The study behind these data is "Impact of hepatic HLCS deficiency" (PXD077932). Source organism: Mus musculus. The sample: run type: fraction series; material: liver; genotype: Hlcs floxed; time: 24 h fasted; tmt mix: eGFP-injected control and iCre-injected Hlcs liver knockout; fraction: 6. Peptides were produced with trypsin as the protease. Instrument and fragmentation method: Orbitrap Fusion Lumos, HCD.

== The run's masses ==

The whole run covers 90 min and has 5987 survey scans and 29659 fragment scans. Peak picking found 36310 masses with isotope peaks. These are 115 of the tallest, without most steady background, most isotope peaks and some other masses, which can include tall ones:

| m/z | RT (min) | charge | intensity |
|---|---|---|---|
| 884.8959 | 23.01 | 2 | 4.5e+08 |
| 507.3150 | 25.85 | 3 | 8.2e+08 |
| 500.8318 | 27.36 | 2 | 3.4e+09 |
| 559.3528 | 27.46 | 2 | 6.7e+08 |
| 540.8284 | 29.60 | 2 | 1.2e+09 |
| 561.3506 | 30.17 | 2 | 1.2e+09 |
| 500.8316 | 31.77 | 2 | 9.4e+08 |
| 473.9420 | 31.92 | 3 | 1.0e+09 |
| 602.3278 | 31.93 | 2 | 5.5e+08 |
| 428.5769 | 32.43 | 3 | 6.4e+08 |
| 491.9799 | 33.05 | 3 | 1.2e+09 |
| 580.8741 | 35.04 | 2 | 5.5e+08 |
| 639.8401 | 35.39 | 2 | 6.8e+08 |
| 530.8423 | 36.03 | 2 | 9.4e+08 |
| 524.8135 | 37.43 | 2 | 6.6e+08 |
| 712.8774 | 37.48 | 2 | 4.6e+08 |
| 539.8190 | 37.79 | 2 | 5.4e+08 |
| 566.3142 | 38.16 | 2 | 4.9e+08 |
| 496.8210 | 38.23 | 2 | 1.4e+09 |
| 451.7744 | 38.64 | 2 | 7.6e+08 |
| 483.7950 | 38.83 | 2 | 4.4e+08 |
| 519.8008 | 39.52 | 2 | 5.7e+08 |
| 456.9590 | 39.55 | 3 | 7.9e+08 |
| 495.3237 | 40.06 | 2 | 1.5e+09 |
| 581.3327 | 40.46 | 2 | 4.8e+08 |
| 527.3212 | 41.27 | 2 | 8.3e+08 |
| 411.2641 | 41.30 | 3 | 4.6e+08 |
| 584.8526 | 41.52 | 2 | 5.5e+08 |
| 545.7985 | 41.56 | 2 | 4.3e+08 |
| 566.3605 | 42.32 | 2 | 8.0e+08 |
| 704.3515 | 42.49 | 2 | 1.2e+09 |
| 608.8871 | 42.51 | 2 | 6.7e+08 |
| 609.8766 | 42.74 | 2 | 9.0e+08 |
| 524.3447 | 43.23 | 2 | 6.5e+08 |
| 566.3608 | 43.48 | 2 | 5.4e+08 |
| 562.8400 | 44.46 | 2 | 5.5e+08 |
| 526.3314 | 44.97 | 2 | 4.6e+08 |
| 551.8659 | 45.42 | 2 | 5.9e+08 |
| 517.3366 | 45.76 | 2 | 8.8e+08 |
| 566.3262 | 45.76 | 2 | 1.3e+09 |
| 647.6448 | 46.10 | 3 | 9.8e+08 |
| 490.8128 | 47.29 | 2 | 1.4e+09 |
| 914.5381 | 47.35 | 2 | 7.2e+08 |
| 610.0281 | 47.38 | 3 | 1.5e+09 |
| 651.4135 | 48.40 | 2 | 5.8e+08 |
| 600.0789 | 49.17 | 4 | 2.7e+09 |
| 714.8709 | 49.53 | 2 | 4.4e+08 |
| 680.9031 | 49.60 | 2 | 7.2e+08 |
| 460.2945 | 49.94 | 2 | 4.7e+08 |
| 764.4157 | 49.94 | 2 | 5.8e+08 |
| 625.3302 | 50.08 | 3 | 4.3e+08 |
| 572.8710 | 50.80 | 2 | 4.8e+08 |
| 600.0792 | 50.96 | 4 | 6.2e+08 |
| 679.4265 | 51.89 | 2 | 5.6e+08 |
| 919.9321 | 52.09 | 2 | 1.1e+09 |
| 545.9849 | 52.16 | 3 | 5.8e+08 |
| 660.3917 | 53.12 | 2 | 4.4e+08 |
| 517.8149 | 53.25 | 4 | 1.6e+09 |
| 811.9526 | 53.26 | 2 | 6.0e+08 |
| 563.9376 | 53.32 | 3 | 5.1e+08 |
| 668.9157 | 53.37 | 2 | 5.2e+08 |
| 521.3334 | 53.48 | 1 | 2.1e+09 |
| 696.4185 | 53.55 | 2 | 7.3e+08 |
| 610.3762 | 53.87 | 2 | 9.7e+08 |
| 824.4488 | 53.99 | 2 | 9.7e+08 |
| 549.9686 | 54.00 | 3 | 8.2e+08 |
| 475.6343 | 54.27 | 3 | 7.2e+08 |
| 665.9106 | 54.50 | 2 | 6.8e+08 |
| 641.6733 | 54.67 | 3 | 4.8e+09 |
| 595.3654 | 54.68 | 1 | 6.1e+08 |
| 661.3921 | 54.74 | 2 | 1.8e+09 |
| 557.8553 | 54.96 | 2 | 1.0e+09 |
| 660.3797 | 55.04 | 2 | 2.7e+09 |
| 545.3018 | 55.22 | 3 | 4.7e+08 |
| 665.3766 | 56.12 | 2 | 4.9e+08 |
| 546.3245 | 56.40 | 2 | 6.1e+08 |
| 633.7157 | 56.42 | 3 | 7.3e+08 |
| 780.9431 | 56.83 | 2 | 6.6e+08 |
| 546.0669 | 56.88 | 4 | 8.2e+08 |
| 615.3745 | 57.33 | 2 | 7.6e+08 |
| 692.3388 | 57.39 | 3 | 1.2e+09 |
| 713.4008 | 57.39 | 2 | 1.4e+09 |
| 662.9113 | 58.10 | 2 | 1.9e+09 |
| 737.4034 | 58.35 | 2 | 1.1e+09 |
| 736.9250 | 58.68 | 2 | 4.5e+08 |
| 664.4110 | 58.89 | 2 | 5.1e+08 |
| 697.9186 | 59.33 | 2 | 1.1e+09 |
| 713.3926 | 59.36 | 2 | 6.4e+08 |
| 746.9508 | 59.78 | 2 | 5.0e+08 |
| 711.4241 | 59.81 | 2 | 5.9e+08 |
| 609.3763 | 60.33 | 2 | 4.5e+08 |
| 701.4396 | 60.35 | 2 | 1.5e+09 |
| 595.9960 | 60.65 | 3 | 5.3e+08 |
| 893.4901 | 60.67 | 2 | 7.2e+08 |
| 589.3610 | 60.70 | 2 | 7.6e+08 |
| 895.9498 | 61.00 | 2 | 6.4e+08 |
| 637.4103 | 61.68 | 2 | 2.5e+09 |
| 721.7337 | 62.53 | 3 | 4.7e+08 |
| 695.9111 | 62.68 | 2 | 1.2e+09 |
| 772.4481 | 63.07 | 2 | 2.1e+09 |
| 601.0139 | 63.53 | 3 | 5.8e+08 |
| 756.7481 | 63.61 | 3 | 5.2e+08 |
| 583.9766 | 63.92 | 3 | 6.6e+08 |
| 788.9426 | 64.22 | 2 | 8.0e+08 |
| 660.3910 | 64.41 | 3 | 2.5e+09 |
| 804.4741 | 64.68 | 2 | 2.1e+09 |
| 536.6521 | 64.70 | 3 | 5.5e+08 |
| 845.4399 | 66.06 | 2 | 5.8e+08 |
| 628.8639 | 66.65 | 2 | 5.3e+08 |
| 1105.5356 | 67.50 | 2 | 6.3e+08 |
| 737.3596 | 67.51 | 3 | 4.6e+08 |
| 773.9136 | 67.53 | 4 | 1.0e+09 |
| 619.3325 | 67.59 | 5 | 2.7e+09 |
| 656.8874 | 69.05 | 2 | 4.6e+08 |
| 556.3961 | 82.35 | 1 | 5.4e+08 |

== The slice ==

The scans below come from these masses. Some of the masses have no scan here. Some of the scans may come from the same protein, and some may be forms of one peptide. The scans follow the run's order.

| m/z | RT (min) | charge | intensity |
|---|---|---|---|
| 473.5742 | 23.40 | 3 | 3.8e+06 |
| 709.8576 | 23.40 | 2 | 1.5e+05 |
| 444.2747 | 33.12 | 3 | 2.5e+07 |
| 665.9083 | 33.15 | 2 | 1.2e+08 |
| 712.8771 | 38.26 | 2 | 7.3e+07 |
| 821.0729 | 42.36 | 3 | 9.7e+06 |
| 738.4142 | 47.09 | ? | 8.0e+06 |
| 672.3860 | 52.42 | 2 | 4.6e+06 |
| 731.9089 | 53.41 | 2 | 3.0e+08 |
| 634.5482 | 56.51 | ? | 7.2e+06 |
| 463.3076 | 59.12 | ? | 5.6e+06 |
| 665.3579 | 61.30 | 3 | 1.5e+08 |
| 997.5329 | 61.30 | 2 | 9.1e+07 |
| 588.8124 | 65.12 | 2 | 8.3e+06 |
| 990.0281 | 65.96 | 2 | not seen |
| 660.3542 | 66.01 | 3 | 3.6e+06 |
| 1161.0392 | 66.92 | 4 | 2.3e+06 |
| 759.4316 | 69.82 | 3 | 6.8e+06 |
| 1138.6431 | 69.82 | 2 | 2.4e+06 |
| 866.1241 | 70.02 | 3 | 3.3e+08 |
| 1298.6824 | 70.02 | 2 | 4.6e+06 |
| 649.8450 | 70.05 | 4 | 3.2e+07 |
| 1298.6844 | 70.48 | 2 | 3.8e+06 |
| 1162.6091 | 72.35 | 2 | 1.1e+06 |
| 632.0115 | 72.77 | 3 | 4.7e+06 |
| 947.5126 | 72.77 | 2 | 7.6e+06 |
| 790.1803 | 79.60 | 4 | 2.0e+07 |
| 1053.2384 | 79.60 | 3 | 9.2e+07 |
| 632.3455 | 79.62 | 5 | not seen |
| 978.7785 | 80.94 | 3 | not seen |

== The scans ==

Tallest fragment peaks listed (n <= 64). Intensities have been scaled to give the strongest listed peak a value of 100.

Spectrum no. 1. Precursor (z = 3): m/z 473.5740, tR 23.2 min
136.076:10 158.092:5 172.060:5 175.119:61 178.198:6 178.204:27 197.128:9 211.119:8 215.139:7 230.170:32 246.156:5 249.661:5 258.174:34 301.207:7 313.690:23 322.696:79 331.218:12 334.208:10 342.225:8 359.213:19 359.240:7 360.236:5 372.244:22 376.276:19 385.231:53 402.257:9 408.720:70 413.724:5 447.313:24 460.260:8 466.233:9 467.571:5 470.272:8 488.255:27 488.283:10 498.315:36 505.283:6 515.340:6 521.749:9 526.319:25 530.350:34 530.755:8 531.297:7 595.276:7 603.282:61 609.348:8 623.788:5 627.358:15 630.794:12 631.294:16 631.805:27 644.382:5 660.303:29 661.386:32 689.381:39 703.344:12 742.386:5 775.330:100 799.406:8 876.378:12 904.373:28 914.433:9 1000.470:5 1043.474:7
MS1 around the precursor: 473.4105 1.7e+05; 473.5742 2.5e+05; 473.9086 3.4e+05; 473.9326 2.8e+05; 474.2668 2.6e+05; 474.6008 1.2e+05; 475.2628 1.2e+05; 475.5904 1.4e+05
Assigned peaks:
y1 175.119
y2 331.218
y3 402.257
y4 515.340
y4^2+ 258.174
y5 644.382
y5^2+ 322.696
y7^2+ 408.720
y8^2+ 466.233
y9^2+ 530.755
b1 359.213
b2 488.255
b3 603.282
b4 660.303
b5 775.330
b6 904.373
y1-NH3 158.092
y3-NH3 385.231
y4-NH3 498.315
y4-NH3^2+ 249.661
y5-NH3 627.358
y5-H2O^2+ 313.690
y6-NH3 742.386
y7-NH3 799.406
y8-NH3 914.433
y9-NH3 1043.474
y9-H2O^2+ 521.749
a2 460.260
a6 876.378
precursor-H2O^3+ 467.571
internal ELAR 470.272
tag ion 230.170
Suggested sequence: [TMT6plex]-EEDGDELARR, 99%
Source protein: Oxygen-dependent coproporphyrinogen-III oxidase, mitochondrial (Cpox, P36552)

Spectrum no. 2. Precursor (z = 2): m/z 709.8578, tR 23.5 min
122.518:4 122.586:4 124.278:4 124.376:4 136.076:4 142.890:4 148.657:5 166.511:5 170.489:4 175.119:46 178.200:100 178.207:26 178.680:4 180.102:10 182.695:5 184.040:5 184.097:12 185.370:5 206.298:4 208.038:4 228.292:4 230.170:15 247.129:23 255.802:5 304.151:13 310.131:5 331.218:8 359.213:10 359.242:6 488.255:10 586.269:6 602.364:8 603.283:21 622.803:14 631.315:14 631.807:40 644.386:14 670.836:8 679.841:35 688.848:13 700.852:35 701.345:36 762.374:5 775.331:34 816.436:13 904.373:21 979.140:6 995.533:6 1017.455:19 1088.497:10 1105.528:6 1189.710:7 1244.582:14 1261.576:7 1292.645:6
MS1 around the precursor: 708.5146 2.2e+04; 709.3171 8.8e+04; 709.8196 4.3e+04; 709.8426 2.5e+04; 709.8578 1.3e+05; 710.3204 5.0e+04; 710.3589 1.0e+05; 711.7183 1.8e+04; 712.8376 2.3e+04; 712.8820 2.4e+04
The same neutral mass as scan 1, at another charge and at about the same time. Shared peaks include scan 1's b1, b2, b3, b5, b6, y1, y2 and y5.
Assigned peaks:
y1 175.119
y2 331.218
y5 644.386
y7 816.436
b1 359.213
b2 488.255
b3 603.283
b5 775.331
b6 904.373
b7 1017.455
b8 1088.497
b9 1244.582
b9^2+ 622.803
precursor-H2O^2+ 700.852
precursor-NH3^2+ 701.345
tag ion 230.170
Suggested sequence: [TMT6plex]-EEDGDELARR, 99%
Source protein: Oxygen-dependent coproporphyrinogen-III oxidase, mitochondrial (Cpox, P36552)

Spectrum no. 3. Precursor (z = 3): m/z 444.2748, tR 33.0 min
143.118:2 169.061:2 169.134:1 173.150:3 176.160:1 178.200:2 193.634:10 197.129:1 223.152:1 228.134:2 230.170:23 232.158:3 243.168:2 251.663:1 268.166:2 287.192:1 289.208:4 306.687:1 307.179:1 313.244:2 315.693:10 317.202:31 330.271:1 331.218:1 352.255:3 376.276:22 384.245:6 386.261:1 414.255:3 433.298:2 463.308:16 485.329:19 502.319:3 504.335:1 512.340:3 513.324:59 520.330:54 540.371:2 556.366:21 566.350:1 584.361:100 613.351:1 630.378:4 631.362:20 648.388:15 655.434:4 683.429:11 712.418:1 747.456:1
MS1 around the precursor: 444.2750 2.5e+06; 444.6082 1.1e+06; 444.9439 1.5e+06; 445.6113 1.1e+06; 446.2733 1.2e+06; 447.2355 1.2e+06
Assigned peaks:
y1 376.276
y2 463.308
y2^2+ 232.158
y3 520.330
y4 648.388
y5 747.456
b1 317.202
b2 414.255
b3 513.324
b4 584.361
b5 683.429
y2-H2O^2+ 223.152
y3-H2O 502.319
y3-H2O^2+ 251.663
y4-H2O 630.378
y4-NH3 631.362
y4-H2O^2+ 315.693
b4-H2O 566.350
a1 289.208
a2 386.261
a3 485.329
a4 556.366
a5 655.434
internal PV-CO 169.134
internal PV 197.129
internal VQ 228.134
internal PVA 268.166
tag ion 230.170
Suggested sequence: [TMT6plex]-SPVAVQGSK[TMT6plex], 99%
Source protein: Delta(3,5)-Delta(2,4)-dienoyl-CoA isomerase, mitochondrial (Ech1, O35459)

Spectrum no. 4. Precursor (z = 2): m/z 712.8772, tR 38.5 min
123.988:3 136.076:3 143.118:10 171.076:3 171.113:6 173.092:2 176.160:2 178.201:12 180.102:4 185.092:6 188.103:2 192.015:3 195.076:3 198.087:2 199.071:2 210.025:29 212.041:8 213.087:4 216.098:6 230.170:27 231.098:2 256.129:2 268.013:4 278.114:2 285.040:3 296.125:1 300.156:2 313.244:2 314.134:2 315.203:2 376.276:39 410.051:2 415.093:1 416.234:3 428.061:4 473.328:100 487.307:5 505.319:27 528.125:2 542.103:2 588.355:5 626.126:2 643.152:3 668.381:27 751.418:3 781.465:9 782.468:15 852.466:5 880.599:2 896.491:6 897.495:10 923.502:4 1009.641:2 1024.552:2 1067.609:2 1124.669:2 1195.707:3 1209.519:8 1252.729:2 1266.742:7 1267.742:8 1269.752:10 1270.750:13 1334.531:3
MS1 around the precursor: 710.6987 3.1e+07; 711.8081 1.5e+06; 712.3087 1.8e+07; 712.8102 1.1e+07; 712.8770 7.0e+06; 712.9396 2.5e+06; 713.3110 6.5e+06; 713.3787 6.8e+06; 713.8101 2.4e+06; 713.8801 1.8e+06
Assigned peaks:
y1 376.276
y2 473.328
y3 588.355
y4 751.418
y5 852.466
y6 923.502
y7 1024.552
b2 171.113
b3 300.156
a2 143.118
imm. Y 136.076
tag ion 230.170
Suggested sequence: GLETTATYDPK[TMT6plex], 99%
Source protein: Peroxisomal acyl-coenzyme A oxidase 1 (Acox1, Q9R0H0)

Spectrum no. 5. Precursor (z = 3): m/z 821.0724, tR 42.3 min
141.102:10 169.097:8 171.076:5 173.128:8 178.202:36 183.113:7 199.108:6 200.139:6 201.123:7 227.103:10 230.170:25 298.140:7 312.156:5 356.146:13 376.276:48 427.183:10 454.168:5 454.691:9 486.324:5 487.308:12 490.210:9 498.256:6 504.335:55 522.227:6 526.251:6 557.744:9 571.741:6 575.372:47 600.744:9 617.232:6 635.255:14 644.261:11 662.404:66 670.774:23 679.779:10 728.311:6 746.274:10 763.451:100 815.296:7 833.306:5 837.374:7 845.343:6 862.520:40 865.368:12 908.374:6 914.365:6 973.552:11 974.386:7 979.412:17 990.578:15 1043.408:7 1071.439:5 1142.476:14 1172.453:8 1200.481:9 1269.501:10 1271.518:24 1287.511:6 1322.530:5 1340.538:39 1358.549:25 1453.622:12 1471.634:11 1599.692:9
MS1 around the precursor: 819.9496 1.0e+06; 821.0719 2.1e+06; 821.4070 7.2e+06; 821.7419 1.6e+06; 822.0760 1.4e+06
Assigned peaks:
y1 376.276
y2 504.335
y3 575.372
y4 662.404
y5 763.451
y6 862.520
y7 990.578
b2 169.097
b3 298.140
b4 427.183
b5 526.251
b7 728.311
b8 865.368
b9 979.412
b9^2+ 490.210
b10 1142.476
b10^2+ 571.741
b11 1271.518
b12 1358.549
b12^2+ 679.779
b13 1471.634
b14 1599.692
y2-H2O 486.324
y2-NH3 487.308
y7-NH3 973.552
b12-H2O 1340.538
b12-H2O^2+ 670.774
b13-H2O 1453.622
a2 141.102
a5 498.256
a8 837.374
internal SI-CO 173.128
internal SI-H2O 183.113
internal PE-CO 199.108
internal SI 201.123
internal PE 227.103
internal PEE 356.146
internal SDHN 454.168
tag ion 230.170
Suggested sequence: APEEVSDHNYESIQVTSAQK[TMT6plex], 99%
Source protein: Delta(3,5)-Delta(2,4)-dienoyl-CoA isomerase, mitochondrial (Ech1, O35459)

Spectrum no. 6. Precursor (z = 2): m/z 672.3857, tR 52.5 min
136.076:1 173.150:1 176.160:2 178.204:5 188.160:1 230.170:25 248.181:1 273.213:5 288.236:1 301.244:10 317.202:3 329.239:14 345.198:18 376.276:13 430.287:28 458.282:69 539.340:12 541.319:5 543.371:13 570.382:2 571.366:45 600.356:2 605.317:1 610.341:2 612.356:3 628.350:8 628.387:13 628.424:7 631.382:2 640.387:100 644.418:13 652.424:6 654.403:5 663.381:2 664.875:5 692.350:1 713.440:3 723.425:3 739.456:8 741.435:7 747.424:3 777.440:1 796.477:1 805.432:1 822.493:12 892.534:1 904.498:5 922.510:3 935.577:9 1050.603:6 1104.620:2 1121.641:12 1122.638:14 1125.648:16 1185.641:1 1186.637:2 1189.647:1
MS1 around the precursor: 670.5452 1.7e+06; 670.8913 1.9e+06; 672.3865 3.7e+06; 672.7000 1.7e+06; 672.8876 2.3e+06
Assigned peaks:
y1 376.276
y2 539.340
y3 652.424
y4 739.456
b1 345.198
b2 458.282
b3 605.317
b4 692.350
b5 805.432
y5-CH4SO 822.493
y6-CH4SO 935.577
b3-CH4SO 541.319
b4-CH4SO 628.350
b5-CH4SO 741.435
b6-CH4SO 904.498
a1 317.202
a2 430.287
a5 777.440
precursor-CH4SO^2+ 640.387
precursor-H2O^2+ 663.381
imm. Y 136.076
tag ion 230.170
Suggested sequence: [TMT6plex]-DIM[Oxidation]SIYK[TMT6plex], 99%
Source protein: Ubiquitin-conjugating enzyme E2 Z (Ube2z, Q3UE37)

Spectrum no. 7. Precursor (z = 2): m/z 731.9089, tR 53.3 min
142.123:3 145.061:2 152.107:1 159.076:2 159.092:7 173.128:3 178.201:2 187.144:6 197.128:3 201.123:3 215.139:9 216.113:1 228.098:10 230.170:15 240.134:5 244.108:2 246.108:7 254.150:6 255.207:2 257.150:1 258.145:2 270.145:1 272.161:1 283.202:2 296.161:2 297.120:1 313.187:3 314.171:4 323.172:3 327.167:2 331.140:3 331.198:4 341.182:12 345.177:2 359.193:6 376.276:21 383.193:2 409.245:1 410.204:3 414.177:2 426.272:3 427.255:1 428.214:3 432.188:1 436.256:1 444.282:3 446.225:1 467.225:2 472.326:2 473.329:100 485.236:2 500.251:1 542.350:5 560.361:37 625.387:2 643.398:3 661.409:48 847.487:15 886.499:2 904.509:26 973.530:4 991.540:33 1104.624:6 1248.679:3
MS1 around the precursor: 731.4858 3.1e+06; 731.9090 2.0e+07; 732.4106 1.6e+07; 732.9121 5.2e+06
Assigned peaks:
y1 376.276
y2 473.329
y3 560.361
y4 661.409
y5 847.487
y6 904.509
y7 991.540
y8 1104.624
y10 1248.679
b2 215.139
b3 272.161
b4 359.193
y3-H2O 542.350
y4-H2O 643.398
y6-H2O 886.499
y7-H2O 973.530
b2-H2O 197.128
b3-H2O 254.150
b4-H2O 341.182
a2 187.144
a4 331.198
internal GS 145.061
internal TG 159.076
internal SL-CO 173.128
internal SL 201.123
internal GW-CO 216.113
internal TGS-H2O 228.098
internal GSL-H2O 240.134
internal GW 244.108
internal TGS 246.108
internal GSL 258.145
internal SGW 331.140
internal GSLS 345.177
internal SGWT 432.188
imm. W 159.092
tag ion 230.170
Suggested sequence: LTGSLSGWTSPK[TMT6plex], 99%
Source protein: Aconitate hydratase, mitochondrial (Aco2, Q99KI0)

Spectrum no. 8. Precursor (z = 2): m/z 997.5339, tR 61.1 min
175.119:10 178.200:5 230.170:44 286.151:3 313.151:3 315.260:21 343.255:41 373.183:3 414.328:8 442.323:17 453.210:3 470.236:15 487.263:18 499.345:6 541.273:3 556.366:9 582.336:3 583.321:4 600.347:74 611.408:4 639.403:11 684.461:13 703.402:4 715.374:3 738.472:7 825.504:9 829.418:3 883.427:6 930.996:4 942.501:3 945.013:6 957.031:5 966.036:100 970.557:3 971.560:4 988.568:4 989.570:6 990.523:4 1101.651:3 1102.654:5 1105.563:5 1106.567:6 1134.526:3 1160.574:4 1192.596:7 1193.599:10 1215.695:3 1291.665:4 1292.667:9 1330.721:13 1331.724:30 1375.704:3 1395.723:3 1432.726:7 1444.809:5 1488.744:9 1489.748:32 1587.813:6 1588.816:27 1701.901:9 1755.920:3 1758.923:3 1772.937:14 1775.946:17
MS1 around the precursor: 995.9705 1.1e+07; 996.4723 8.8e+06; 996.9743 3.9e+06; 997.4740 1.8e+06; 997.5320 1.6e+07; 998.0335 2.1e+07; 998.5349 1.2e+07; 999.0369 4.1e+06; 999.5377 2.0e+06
Assigned peaks:
y1 175.119
y4 487.263
y5 600.347
y6 715.374
y7 829.418
y8 942.501
y9 1105.563
y10 1192.596
y11 1291.665
b1 343.255
b2 442.323
b3 499.345
b4 556.366
b5 703.402
y2-NH3 286.151
y3-NH3 373.183
y4-NH3 470.236
y5-H2O 582.336
y5-NH3 583.321
y14-CH4SO 1488.744
y15-CH4SO 1587.813
b5-CH4SO 639.403
b6-CH4SO 738.472
b7-CH4SO 825.504
b8-CH4SO 988.568
b9-CH4SO 1101.651
b10-CH4SO 1215.695
b11-CH4SO 1330.721
a1 315.260
a2 414.328
internal PSQ 313.151
tag ion 230.170
y9 13C 1106.567
Suggested sequence: [TMT6plex]-LVGGM[Oxidation]VSYLNDLPSQR, 99%
Source protein: Peroxisomal acyl-coenzyme A oxidase 1 (Acox1, Q9R0H0)

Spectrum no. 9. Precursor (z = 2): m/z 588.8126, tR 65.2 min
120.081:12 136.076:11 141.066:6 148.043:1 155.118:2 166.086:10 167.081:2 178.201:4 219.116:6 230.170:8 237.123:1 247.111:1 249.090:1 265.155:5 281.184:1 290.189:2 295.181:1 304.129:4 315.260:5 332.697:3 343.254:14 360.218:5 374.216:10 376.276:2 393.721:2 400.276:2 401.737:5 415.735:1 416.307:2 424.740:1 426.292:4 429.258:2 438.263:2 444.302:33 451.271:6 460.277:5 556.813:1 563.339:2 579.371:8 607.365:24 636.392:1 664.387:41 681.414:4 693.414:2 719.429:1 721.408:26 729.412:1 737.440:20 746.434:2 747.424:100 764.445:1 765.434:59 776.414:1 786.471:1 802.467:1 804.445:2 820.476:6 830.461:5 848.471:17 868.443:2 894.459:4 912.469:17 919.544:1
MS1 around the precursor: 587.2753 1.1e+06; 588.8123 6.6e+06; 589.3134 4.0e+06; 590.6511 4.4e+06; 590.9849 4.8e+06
Assigned peaks:
y1 166.086
y2 265.155
b1 343.254
b2 444.302
b3 607.365
b4 664.387
b5 765.434
b6 912.469
b2-H2O 426.292
b5-H2O 747.424
b6-CH4SO 848.471
b6-H2O 894.459
a1 315.260
a2 416.307
a3 579.371
a4 636.392
a5 737.440
precursor-CH4SO^2+ 556.813
internal M[Oxidation]V-CO 219.116
internal M[Oxidation]V 247.111
internal TM[Oxidation] 249.090
imm. F 120.081
imm. Y 136.076
tag ion 230.170
Suggested sequence: [TMT6plex]-LTYGTM[Oxidation]VF, 99%
Source protein: Peroxisomal acyl-coenzyme A oxidase 1 (Acox1, Q9R0H0)

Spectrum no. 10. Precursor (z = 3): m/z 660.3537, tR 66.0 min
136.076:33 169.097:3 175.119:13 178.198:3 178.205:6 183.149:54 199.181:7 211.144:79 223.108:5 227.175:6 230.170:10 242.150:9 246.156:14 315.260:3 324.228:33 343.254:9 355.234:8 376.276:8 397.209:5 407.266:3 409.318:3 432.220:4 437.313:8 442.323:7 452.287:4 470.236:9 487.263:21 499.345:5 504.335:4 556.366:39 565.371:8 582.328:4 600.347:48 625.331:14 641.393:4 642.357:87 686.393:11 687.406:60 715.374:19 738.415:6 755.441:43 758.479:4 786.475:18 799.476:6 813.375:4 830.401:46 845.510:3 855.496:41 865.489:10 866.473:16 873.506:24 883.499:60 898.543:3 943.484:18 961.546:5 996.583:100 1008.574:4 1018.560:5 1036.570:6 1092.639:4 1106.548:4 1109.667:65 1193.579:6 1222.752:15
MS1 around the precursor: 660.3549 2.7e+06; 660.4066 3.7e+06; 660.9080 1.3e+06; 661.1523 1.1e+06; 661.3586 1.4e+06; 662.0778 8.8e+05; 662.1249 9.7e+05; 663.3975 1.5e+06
Compared with scan 8, this peptide measures about 15.01 Da lighter. The peaks in common include that scan's b1, b2, b3, b4, y1, y4, y5 and y6.
Assigned peaks:
y1 175.119
y4 487.263
y5 600.347
y6 715.374
y7 830.401
y8 943.484
y9 1106.548
y10 1193.579
b1 343.254
b2 442.323
b3 499.345
b4 556.366
b5 687.406
b6 786.475
b7 873.506
b8 1036.570
y4-NH3 470.236
y7-NH3 813.375
b7-H2O 855.496
b8-H2O 1018.560
a1 315.260
a6 758.479
a7 845.510
a8 1008.574
imm. Y 136.076
tag ion 230.170
Suggested sequence: [TMT6plex]-LVGGMVSYLN[Deamidated]DLPSQR, 99%
Source protein: Peroxisomal acyl-coenzyme A oxidase 1 (Acox1, Q9R0H0)

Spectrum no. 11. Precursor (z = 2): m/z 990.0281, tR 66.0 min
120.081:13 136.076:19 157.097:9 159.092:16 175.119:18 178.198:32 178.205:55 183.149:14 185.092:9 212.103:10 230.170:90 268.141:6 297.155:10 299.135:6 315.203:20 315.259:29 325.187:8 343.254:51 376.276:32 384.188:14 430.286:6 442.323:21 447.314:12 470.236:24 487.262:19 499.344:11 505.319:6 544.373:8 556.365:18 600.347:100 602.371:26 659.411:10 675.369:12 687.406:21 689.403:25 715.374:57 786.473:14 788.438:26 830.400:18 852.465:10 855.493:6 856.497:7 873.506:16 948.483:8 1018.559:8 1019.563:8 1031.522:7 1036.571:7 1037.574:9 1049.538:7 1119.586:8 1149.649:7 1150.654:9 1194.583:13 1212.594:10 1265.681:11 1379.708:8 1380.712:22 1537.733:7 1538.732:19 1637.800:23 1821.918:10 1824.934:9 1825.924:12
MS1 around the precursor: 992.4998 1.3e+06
Same neutral mass as scan 10, at another charge and at about the same time. Shared peaks include scan 10's b6, b7, b8, y1, y4, y5, y6 and y7.
Assigned peaks:
y1 175.119
y4 487.262
y5 600.347
y6 715.374
y7 830.400
y14 1537.733
b1 343.254
b2 442.323
b3 499.344
b4 556.365
b5 687.406
b6 786.473
b7 873.506
b8 1036.571
b9 1149.649
b11 1379.708
y4-NH3 470.236
b7-H2O 855.493
b8-H2O 1018.559
a1 315.259
a5 659.411
internal VG 157.097
internal PS 185.092
imm. Y 136.076
tag ion 230.170
b7-H2O 13C 856.497
b8-H2O 13C 1019.563
Suggested sequence: [TMT6plex]-LVGGMVSYLN[Deamidated]DLPSQR, 99%
Source protein: Peroxisomal acyl-coenzyme A oxidase 1 (Acox1, Q9R0H0)

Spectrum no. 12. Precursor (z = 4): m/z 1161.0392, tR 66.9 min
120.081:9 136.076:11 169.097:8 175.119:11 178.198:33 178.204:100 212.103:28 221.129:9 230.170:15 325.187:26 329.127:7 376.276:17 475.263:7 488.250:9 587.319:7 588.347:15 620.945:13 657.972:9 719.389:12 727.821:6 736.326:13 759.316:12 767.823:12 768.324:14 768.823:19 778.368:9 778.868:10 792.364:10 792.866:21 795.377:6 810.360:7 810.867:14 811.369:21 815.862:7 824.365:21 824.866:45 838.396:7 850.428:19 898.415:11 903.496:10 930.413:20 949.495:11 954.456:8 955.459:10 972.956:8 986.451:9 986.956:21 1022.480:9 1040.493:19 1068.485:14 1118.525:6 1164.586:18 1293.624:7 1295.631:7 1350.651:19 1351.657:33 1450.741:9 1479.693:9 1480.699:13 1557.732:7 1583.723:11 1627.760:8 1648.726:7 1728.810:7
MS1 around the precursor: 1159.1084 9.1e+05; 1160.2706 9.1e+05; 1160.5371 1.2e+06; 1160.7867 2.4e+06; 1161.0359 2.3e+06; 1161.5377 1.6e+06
Assigned peaks:
y1 175.119
y4 475.263
y5 588.347
y6 719.389
y7 850.428
y8 949.495
y10 1164.586
y11 1293.624
y12 1350.651
y13 1479.693
b13^2+ 767.823
b14^2+ 824.365
b17^2+ 986.451
b17^3+ 657.972
b6-CH4SO 795.377
b14-CH4SO 1583.723
internal IPN 325.187
internal PAC[Carbamidomethyl] 329.127
internal PNIY 488.250
internal PNIYV 587.319
imm. F 120.081
imm. Y 136.076
tag ion 230.170
b13^2+ 13C 768.324
b13^2+ 13C2 768.823
b14^2+ 13C 824.866
b17^2+ 13C 986.956
y12 13C 1351.657
y13 13C 1480.699
Suggested sequence: [TMT6plex]-M[Oxidation]AC[Carbamidomethyl]GGHGYSHSSGIPNIYVTFTPAC[Carbamidomethyl]TFEGENTVMMLQTAR via the M+3 peak, 80% / [TMT6plex]-M[Oxidation]AC[Carbamidomethyl]GGHGYSHSSGIPN[Deamidated]IYVTFTPAC[Carbamidomethyl]TFEGENTVMMLQTAR via the M+2 peak, 10%
A deamidated peptide is hard to tell from a heavier isotope of the unmodified one.
Source protein: Peroxisomal acyl-coenzyme A oxidase 1 (Acox1, Q9R0H0)

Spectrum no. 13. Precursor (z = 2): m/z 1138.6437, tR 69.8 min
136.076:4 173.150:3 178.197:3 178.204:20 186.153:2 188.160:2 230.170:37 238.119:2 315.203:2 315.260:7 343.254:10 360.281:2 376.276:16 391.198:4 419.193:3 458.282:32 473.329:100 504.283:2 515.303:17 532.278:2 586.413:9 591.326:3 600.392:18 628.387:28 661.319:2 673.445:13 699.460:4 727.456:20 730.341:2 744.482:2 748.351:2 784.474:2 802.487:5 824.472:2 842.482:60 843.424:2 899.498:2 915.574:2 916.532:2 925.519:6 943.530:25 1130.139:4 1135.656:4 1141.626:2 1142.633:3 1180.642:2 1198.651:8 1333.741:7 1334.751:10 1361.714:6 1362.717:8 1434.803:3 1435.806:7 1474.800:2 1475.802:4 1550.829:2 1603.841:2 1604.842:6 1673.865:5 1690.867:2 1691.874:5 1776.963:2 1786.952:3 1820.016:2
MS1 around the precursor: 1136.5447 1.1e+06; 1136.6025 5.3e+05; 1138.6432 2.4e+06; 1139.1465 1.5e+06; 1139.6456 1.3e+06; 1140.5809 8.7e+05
Assigned peaks:
y1 376.276
y2 473.329
y3 586.413
y4 673.445
y5 802.487
y6 915.574
y8 1135.656
y11 1434.803
b1 343.254
b2 458.282
b3 515.303
b4 628.387
b5 727.456
b6 842.482
b7 943.530
b9 1141.626
b10 1198.651
b11 1361.714
b12 1474.800
b13 1603.841
b14 1690.867
y5-H2O 784.474
b6-H2O 824.472
b7-H2O 925.519
b10-H2O 1180.642
a1 315.260
a4 600.392
a5 699.460
precursor-NH3^2+ 1130.139
internal PTGY 419.193
internal PTGYI 532.278
internal PTGYIE 661.319
imm. Y 136.076
tag ion 230.170
b9 13C 1142.633
b11 13C 1362.717
Suggested sequence: [TMT6plex]-LDGLVDTPTGYIESLPK[TMT6plex], 99%
Source protein: Nucleosome assembly protein 1-like 1 (Nap1l1, P28656)

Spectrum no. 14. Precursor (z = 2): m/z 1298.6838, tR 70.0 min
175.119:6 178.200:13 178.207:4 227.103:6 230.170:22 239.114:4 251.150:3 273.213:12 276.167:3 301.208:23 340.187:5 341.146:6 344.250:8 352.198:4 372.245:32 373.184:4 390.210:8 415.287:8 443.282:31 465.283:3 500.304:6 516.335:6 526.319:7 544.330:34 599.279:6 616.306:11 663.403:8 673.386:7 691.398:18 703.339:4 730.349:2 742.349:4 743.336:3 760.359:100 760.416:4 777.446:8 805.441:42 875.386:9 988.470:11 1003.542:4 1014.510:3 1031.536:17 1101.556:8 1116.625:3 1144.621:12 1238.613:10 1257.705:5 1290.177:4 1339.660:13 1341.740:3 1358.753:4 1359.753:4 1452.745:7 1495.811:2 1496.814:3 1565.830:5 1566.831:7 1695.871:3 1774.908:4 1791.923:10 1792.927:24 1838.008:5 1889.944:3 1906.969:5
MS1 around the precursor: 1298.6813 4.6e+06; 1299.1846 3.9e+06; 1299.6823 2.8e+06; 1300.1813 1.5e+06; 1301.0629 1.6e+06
Assigned peaks:
y1 175.119
y2 276.167
y3 390.210
y5 616.306
y6 703.339
y7 760.359
y8 875.386
y9 988.470
y10 1101.556
y11 1238.613
y12 1339.660
y13 1452.745
y14 1565.830
y16 1791.923
b1 301.208
b2 372.245
b3 443.282
b4 544.330
b5 691.398
b6 805.441
b8 1031.536
b9 1144.621
b10 1257.705
b11 1358.753
b12 1495.811
y3-NH3 373.184
y5-NH3 599.279
y7-H2O 742.349
y7-NH3 743.336
y16-NH3 1774.908
b4-H2O 526.319
b5-H2O 673.386
b8-NH3 1014.510
a1 273.213
a2 344.250
a3 415.287
a4 516.335
a5 663.403
a6 777.446
a8 1003.542
a9 1116.625
precursor-NH3^2+ 1290.177
internal PE 227.103
internal TH 239.114
internal HI 251.150
internal PEL 340.187
internal NPE 341.146
internal ITH 352.198
internal LITH 465.283
tag ion 230.170
b11 13C 1359.753
b12 13C 1496.814
y14 13C 1566.831
Suggested sequence: [TMT6plex]-AAATFNPELITHILDGSPENTR, 99%
Source protein: Peroxisomal acyl-coenzyme A oxidase 1 (Acox1, Q9R0H0)

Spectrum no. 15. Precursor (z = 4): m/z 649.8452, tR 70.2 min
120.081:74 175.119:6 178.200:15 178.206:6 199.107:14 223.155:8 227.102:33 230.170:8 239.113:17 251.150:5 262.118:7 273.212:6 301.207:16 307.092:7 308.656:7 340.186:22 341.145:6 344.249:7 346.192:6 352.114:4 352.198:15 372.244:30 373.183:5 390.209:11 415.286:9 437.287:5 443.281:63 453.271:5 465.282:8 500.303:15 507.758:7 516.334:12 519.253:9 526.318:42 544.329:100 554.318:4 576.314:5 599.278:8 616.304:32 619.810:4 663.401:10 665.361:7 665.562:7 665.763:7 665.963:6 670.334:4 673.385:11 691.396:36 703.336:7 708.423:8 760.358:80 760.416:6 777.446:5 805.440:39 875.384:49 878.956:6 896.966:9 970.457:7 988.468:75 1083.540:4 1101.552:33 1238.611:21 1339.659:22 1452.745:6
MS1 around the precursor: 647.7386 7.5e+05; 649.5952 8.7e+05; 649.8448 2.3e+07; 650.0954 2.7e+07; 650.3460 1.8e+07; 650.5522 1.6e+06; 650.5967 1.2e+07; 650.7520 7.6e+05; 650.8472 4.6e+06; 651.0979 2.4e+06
Same neutral mass as scan 14, in a different charge state and at about the same time. Recurring here: that scan's y6, y7, y8, y9, y10, y11, y12 and y13.
Assigned peaks:
y1 175.119
y3 390.209
y4 519.253
y5 616.304
y5^2+ 308.656
y6 703.336
y7 760.358
y8 875.384
y9 988.468
y10 1101.552
y11 1238.611
y11^2+ 619.810
y12 1339.659
y12^2+ 670.334
y13 1452.745
b1 301.207
b2 372.244
b3 443.281
b4 544.329
b5 691.396
b6 805.440
y3-NH3 373.183
y5-NH3 599.278
y9-H2O 970.457
y10-H2O 1083.540
b4-H2O 526.318
b5-H2O 673.385
a1 273.212
a2 344.249
a3 415.286
a4 516.334
a5 663.401
a6 777.446
internal PE-CO 199.107
internal HI-CO 223.155
internal PE 227.102
internal TH 239.113
internal HI 251.150
internal FN 262.118
internal PEL 340.186
internal NPE 341.145
internal ITH 352.198
internal PELI 453.271
internal LITH 465.282
internal PELIT 554.318
imm. F 120.081
tag ion 230.170
Suggested sequence: [TMT6plex]-AAATFNPELITHILDGSPENTR, 99%
Source protein: Peroxisomal acyl-coenzyme A oxidase 1 (Acox1, Q9R0H0)

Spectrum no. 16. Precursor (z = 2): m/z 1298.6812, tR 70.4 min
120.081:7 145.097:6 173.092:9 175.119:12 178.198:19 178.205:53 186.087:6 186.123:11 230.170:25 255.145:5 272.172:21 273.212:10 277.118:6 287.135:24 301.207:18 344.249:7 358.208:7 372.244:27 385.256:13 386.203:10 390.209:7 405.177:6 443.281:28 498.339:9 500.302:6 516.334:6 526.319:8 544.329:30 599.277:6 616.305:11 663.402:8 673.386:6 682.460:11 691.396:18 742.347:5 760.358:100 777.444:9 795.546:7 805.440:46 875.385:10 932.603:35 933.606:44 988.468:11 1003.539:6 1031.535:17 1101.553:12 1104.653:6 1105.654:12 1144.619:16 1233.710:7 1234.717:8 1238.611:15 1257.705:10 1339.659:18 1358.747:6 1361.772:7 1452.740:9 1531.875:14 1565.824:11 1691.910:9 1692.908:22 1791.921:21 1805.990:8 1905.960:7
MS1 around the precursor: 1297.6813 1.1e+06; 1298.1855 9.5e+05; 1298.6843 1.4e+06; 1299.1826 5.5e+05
Same neutral mass as scan 15, in a different charge state and at about the same time. The peaks in common include that scan's y5, y7, y8, y9, y10, y11, y12 and y13.
Assigned peaks:
y1 175.119
y3 390.209
y5 616.305
y7 760.358
y8 875.385
y9 988.468
y10 1101.553
y11 1238.611
y12 1339.659
y13 1452.740
y14 1565.824
y16 1791.921
y17 1905.960
b1 301.207
b2 372.244
b3 443.281
b4 544.329
b5 691.396
b6 805.440
b8 1031.535
b9 1144.619
b10 1257.705
b11 1358.747
y5-NH3 599.277
y7-H2O 742.347
b4-H2O 526.319
b5-H2O 673.386
a1 273.212
a2 344.249
a4 516.334
a5 663.402
a6 777.444
a8 1003.539
internal AT-CO 145.097
internal AT 173.092
imm. F 120.081
tag ion 230.170
Suggested sequence: [TMT6plex]-AAATFNPELITHILDGSPENTR, 99%
Source protein: Peroxisomal acyl-coenzyme A oxidase 1 (Acox1, Q9R0H0)

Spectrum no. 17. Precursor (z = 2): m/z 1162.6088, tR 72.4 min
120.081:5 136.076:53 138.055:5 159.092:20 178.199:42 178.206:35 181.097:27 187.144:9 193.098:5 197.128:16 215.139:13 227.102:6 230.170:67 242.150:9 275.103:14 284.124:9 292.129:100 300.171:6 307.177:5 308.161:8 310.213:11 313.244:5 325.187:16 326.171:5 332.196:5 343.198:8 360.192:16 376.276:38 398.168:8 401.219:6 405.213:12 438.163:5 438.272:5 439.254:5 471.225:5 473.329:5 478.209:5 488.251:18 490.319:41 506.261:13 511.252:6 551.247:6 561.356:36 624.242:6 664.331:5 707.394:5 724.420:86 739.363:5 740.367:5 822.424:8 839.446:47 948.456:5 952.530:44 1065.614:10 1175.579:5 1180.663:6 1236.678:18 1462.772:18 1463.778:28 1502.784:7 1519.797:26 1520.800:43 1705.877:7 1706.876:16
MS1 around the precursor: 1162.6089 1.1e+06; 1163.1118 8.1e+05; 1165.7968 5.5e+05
Assigned peaks:
y1 376.276
y2 490.319
y3 561.356
y4 724.420
y5 839.446
y6 952.530
y7 1065.614
y9 1236.678
y11 1462.772
y12 1519.797
y13 1705.877
b2 292.129
b3 405.213
b4 506.261
y4-NH3 707.394
y5-NH3 822.424
b2-NH3 275.103
b4-H2O 488.251
internal IT-CO 187.144
internal IT-H2O 197.128
internal IT 215.139
internal PE 227.102
internal QI 242.150
internal GPE 284.124
internal LW 300.171
internal QIT-H2O 325.187
internal QIT 343.198
internal PEGN 398.168
internal TLW 401.219
internal PEGNI 511.252
imm. Y 136.076
imm. W 159.092
tag ion 230.170
y11 13C 1463.778
y12 13C 1520.800
Suggested sequence: YQITLWGPEGNILDYANK[TMT6plex], 99%
Source protein: Alpha-N-acetylglucosaminidase (Naglu, O88325)

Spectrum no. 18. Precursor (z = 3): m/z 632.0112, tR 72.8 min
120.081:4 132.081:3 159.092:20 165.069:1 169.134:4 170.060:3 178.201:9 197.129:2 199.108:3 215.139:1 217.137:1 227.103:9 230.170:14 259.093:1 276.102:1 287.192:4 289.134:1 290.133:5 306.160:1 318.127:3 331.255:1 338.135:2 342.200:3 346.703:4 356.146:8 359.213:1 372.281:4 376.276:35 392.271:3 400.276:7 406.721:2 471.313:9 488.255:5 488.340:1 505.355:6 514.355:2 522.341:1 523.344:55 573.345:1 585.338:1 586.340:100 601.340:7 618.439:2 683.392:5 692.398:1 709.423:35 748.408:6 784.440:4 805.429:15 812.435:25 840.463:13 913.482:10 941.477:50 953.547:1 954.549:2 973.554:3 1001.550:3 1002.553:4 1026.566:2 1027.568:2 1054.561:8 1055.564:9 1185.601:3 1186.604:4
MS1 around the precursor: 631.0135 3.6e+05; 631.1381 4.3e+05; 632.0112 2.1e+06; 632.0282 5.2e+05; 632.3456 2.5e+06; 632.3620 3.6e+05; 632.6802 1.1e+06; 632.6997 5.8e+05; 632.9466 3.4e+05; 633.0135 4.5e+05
Assigned peaks:
y1 376.276
y2 523.344
y3 709.423
y4 840.463
y5 953.547
b1 287.192
b2 400.276
b3 471.313
b4 586.340
b5 683.392
b6 812.435
b7 941.477
b8 1054.561
b9 1185.601
y3-NH3 692.398
y3-NH3^2+ 346.703
a2 372.281
a6 784.440
a7 913.482
a8 1026.566
internal PE-CO 199.108
internal PE 227.103
internal EE 259.093
internal MW-CO 290.133
internal MW 318.127
internal PEE-H2O 338.135
internal PEE 356.146
imm. F 120.081
imm. W 159.092
tag ion 230.170
b8 13C 1055.564
b9 13C 1186.604
Suggested sequence: [TMT6plex]-GIADPEEIMWFK[TMT6plex], 99%
Source protein: Peroxisomal acyl-coenzyme A oxidase 1 (Acox1, Q9R0H0)

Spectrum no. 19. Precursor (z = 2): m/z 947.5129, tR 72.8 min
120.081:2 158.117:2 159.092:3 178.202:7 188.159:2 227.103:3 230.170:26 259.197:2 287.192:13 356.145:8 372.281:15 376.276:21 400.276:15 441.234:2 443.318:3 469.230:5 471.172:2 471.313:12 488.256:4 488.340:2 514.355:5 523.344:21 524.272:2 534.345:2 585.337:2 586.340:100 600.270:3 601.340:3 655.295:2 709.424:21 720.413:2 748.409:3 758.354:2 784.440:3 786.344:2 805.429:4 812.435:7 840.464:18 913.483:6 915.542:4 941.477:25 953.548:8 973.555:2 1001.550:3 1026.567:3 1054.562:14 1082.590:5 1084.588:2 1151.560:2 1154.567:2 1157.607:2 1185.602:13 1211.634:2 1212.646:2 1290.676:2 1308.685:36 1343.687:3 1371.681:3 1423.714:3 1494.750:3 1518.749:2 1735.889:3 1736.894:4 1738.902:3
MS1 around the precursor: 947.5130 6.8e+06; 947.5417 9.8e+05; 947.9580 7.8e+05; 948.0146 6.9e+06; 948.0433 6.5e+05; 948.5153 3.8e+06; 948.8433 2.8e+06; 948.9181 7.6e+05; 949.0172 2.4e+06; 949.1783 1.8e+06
Same neutral mass as scan 18, in a different charge state and at about the same time. Recurring here: scan 18's b7, b8, b9, y1, y2, y3, y4 and y5.
Assigned peaks:
y1 376.276
y2 523.344
y3 709.424
y4 840.464
y5 953.548
y6 1082.590
y7 1211.634
y8 1308.685
y9 1423.714
y10 1494.750
b1 287.192
b2 400.276
b3 471.313
b4 586.340
b6 812.435
b7 941.477
b8 1054.562
b9 1185.602
b10 1371.681
b11 1518.749
y8-H2O 1290.676
a1 259.197
a2 372.281
a3 443.318
a6 784.440
a7 913.483
a8 1026.567
a9 1157.607
a10 1343.687
internal PE 227.103
internal PEE 356.145
internal PEEI 469.230
internal DPEE 471.172
internal PEEIM 600.270
internal PEEIMW 786.344
imm. F 120.081
imm. W 159.092
tag ion 230.170
y7 13C 1212.646
Suggested sequence: [TMT6plex]-GIADPEEIMWFK[TMT6plex], 99%
Source protein: Peroxisomal acyl-coenzyme A oxidase 1 (Acox1, Q9R0H0)

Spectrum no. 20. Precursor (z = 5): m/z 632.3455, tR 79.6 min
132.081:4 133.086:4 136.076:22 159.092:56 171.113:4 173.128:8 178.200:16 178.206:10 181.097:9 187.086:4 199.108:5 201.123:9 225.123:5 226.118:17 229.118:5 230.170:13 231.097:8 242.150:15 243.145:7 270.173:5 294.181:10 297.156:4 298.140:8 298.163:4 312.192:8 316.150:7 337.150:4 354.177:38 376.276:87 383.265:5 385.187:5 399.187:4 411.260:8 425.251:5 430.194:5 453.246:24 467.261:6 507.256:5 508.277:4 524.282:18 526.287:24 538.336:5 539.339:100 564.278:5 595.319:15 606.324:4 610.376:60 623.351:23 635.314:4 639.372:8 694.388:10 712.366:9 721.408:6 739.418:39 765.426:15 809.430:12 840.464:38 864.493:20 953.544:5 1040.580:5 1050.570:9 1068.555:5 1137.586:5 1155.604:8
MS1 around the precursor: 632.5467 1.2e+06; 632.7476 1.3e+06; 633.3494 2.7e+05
Assigned peaks:
y1 376.276
y2 539.339
y2^2+ 270.173
y3 610.376
y4 739.418
y5 840.464
y6 953.544
y7 1040.580
y8 1155.604
b2 242.150
b4 467.261
b5 595.319
b6 694.388
b7 765.426
b8 864.493
b9 1050.570
y4-H2O 721.408
b2-NH3 225.123
internal VA 171.113
internal SL-CO 173.128
internal PT-H2O 181.097
internal PT 199.108
internal SL 201.123
internal QP 226.118
internal DI 229.118
internal TE 231.097
internal PTL-H2O 294.181
internal SLD-H2O 298.140
internal PTL 312.192
internal SLD 316.150
internal QPQ 354.177
internal WPT 385.187
internal PTLV 411.260
internal DINS 430.194
internal PQQV 453.246
internal PQQVA 524.282
internal PTLVD 526.287
internal PQQVAV 623.351
internal PTLVDI 639.372
imm. Y 136.076
imm. W 159.092
tag ion 230.170
Suggested sequence: IQPQQVAVWPTLVDINSLDSLTEAYK[TMT6plex], 99%
Source protein: Peroxisomal acyl-coenzyme A oxidase 1 (Acox1, Q9R0H0)

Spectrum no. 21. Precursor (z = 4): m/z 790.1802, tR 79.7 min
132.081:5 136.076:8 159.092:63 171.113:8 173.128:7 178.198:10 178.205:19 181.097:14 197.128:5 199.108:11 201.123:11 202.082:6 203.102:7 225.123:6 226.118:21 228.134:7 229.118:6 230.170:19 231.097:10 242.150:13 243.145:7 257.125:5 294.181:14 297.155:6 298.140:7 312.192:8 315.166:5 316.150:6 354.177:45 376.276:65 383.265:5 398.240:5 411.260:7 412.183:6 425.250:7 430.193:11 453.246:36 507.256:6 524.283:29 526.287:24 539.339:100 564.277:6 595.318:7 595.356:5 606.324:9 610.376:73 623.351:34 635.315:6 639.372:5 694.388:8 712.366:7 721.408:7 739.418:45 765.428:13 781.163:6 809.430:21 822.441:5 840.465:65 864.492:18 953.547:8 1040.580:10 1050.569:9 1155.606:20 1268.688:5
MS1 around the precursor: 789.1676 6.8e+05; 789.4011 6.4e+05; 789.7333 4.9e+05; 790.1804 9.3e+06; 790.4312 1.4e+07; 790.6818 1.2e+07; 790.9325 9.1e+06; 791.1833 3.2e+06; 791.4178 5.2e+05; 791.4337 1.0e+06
Same neutral mass as scan 20, in a different charge state and at about the same time. Recurring here: that scan's y1, y2, y3, y4, y5, y6, y7 and y8.
Assigned peaks:
y1 376.276
y2 539.339
y3 610.376
y4 739.418
y5 840.465
y6 953.547
y7 1040.580
y8 1155.606
y9 1268.688
b2 242.150
b5 595.318
b6 694.388
b7 765.428
b8 864.492
b9 1050.569
y4-H2O 721.408
b2-NH3 225.123
internal VA 171.113
internal SL-CO 173.128
internal PT-H2O 181.097
internal PT 199.108
internal SL 201.123
internal NS 202.082
internal TE-CO 203.102
internal QP 226.118
internal QV 228.134
internal DI 229.118
internal TE 231.097
internal QQ 257.125
internal PTL-H2O 294.181
internal INS-H2O 297.155
internal SLD-H2O 298.140
internal PTL 312.192
internal INS 315.166
internal SLD 316.150
internal QPQ 354.177
internal QVAV 398.240
internal PTLV 411.260
internal DINS 430.193
internal PQQV 453.246
internal PQQVA 524.283
internal PTLVD 526.287
internal PQQVAV 623.351
internal PTLVDI 639.372
imm. Y 136.076
imm. W 159.092
tag ion 230.170
Suggested sequence: IQPQQVAVWPTLVDINSLDSLTEAYK[TMT6plex], 99%
Source protein: Peroxisomal acyl-coenzyme A oxidase 1 (Acox1, Q9R0H0)

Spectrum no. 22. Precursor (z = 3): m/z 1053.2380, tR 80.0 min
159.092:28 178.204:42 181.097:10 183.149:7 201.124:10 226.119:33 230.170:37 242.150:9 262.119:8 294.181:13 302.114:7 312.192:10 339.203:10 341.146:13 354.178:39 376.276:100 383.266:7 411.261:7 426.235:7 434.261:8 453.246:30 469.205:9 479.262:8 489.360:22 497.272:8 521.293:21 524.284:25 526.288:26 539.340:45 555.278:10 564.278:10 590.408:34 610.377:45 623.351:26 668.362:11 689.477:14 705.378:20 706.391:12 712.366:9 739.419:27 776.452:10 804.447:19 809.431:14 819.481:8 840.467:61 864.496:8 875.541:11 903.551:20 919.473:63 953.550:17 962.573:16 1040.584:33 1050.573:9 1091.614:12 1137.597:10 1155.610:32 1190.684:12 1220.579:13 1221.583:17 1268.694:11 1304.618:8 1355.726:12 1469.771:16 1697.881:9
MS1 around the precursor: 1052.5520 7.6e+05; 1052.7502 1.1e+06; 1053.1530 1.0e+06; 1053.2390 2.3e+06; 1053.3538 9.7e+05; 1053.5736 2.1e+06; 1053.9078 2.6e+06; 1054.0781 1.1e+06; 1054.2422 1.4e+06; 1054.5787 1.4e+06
Same neutral mass as scan 21, at another charge and at about the same time. Shared peaks include scan 21's y2, y3, y4, y5, y6, y7, y8 and y9.
Assigned peaks:
y1 376.276
y2 539.340
y3 610.377
y4 739.419
y5 840.467
y6 953.550
y7 1040.584
y8 1155.610
y9 1268.694
y10 1355.726
y11 1469.771
y13 1697.881
b2 242.150
b3 339.203
b8 864.496
b9 1050.573
y8-H2O 1137.597
internal PTL-H2O 294.181
internal PTL 312.192
internal QPQ 354.178
internal PTLV 411.261
internal PQQV 453.246
internal PQQVA 524.284
internal PTLVD 526.288
internal PQQVAV 623.351
imm. W 159.092
tag ion 230.170
Suggested sequence: IQPQQVAVWPTLVDINSLDSLTEAYK[TMT6plex], 99%
Source protein: Peroxisomal acyl-coenzyme A oxidase 1 (Acox1, Q9R0H0)

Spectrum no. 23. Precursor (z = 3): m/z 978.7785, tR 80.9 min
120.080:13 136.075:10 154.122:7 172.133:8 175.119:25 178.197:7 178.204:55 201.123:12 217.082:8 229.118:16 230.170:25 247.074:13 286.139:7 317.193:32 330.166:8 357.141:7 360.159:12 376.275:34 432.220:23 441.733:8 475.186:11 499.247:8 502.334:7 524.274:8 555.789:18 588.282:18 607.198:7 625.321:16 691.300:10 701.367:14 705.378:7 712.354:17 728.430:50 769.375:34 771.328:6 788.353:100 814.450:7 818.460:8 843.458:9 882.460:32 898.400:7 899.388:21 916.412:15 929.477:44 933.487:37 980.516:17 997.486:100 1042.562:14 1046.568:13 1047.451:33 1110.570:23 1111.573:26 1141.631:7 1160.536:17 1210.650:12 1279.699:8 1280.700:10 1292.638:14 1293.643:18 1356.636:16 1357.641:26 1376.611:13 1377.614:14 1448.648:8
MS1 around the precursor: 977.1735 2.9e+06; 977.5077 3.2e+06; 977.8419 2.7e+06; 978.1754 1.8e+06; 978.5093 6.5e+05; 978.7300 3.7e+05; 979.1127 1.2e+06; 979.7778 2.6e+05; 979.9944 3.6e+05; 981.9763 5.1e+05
Assigned peaks:
y1 175.119
y3 317.193
y4 432.220
y7 691.300
y8 788.353
y9 916.412
y10 1047.451
y11 1160.536
y13 1376.611
b2 524.274
b3 625.321
b4 712.354
b5 769.375
b6 882.460
b7 997.486
b8 1110.570
b10 1356.636
y8-NH3 771.328
y9-H2O 898.400
y9-NH3 899.388
b5-CH4SO 705.378
b6-CH4SO 818.460
b7-CH4SO 933.487
b8-CH4SO 1046.568
b10-CH4SO 1292.638
internal ID-CO 201.123
internal SE 217.082
internal ID 229.118
internal MD 247.074
internal GID 286.139
internal SEL 330.166
internal PSGD 357.141
internal DLM 360.159
internal DLMD 475.186
imm. F 120.080
tag ion 230.170
b8 13C 1111.573
b10-CH4SO 13C 1293.643
b10 13C 1357.641
y13 13C 1377.614
Suggested sequence: [TMT6plex]-M[Oxidation]FTSGIDLMDMASELMQPSGDDAAR, 99%
Source protein: Delta(3,5)-Delta(2,4)-dienoyl-CoA isomerase, mitochondrial (Ech1, O35459)

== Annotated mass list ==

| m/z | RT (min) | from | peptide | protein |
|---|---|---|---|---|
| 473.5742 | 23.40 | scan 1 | [TMT6plex]-EEDGDELARR | Cpox |
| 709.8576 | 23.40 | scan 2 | [TMT6plex]-EEDGDELARR | Cpox |
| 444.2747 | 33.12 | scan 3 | [TMT6plex]-SPVAVQGSK[TMT6plex] | Ech1 |
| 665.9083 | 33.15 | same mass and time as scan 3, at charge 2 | [TMT6plex]-SPVAVQGSK[TMT6plex] | Ech1 |
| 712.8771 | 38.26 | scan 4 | GLETTATYDPK[TMT6plex] | Acox1 |
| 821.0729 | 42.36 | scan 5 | APEEVSDHNYESIQVTSAQK[TMT6plex] | Ech1 |
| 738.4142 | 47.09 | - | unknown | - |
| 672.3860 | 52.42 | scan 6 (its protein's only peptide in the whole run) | [TMT6plex]-DIM[Oxidation]SIYK[TMT6plex] | Ube2z (rests on one peptide) |
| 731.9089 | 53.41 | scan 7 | LTGSLSGWTSPK[TMT6plex] | Aco2 |
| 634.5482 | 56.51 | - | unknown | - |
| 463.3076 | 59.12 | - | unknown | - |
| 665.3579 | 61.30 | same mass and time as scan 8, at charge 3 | [TMT6plex]-LVGGM[Oxidation]VSYLNDLPSQR | Acox1 |
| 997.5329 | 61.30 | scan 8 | [TMT6plex]-LVGGM[Oxidation]VSYLNDLPSQR | Acox1 |
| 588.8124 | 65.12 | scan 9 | [TMT6plex]-LTYGTM[Oxidation]VF | Acox1 |
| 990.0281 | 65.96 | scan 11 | [TMT6plex]-LVGGMVSYLN[Deamidated]DLPSQR | Acox1 |
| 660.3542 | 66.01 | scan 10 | [TMT6plex]-LVGGMVSYLN[Deamidated]DLPSQR | Acox1 |
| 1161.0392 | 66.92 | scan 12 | [TMT6plex]-M[Oxidation]AC[Carbamidomethyl]GGHGYSHSSGIPNIYVTFTPAC[Carbamidomethyl]TFEGENTVMMLQTAR via the M+3 peak (uncertain) | Acox1 |
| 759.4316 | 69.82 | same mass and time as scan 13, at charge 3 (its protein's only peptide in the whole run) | [TMT6plex]-LDGLVDTPTGYIESLPK[TMT6plex] | Nap1l1 (rests on one peptide) |
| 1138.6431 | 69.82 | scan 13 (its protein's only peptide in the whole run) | [TMT6plex]-LDGLVDTPTGYIESLPK[TMT6plex] | Nap1l1 (rests on one peptide) |
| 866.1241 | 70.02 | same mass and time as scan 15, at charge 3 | [TMT6plex]-AAATFNPELITHILDGSPENTR | Acox1 |
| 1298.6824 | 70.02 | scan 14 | [TMT6plex]-AAATFNPELITHILDGSPENTR | Acox1 |
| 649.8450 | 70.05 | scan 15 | [TMT6plex]-AAATFNPELITHILDGSPENTR | Acox1 |
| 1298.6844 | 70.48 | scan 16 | [TMT6plex]-AAATFNPELITHILDGSPENTR | Acox1 |
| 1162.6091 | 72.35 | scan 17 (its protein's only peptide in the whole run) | YQITLWGPEGNILDYANK[TMT6plex] | Naglu (rests on one peptide) |
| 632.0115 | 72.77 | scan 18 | [TMT6plex]-GIADPEEIMWFK[TMT6plex] | Acox1 |
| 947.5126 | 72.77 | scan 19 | [TMT6plex]-GIADPEEIMWFK[TMT6plex] | Acox1 |
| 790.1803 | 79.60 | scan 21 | IQPQQVAVWPTLVDINSLDSLTEAYK[TMT6plex] | Acox1 |
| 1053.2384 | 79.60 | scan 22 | IQPQQVAVWPTLVDINSLDSLTEAYK[TMT6plex] | Acox1 |
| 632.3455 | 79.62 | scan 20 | IQPQQVAVWPTLVDINSLDSLTEAYK[TMT6plex] | Acox1 |
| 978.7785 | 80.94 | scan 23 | [TMT6plex]-M[Oxidation]FTSGIDLMDMASELMQPSGDDAAR | Ech1 |

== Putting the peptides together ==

- Scans 3, 5 and 23: 3 peptides of Delta(3,5)-Delta(2,4)-dienoyl-CoA isomerase, mitochondrial (Ech1, O35459). These scans cover residues 45-64, 112-136 and 267-275 of its 327 residues.
- Scans 4, 8, 9, 10, 11, 12, 14, 15, 16, 18, 19, 20, 21 and 22: 7 peptides of Peroxisomal acyl-coenzyme A oxidase 1 (Acox1, Q9R0H0). These scans cover residues 10-31, 78-89, 149-159, 273-280, 394-433 and 447-488 of its 661 residues.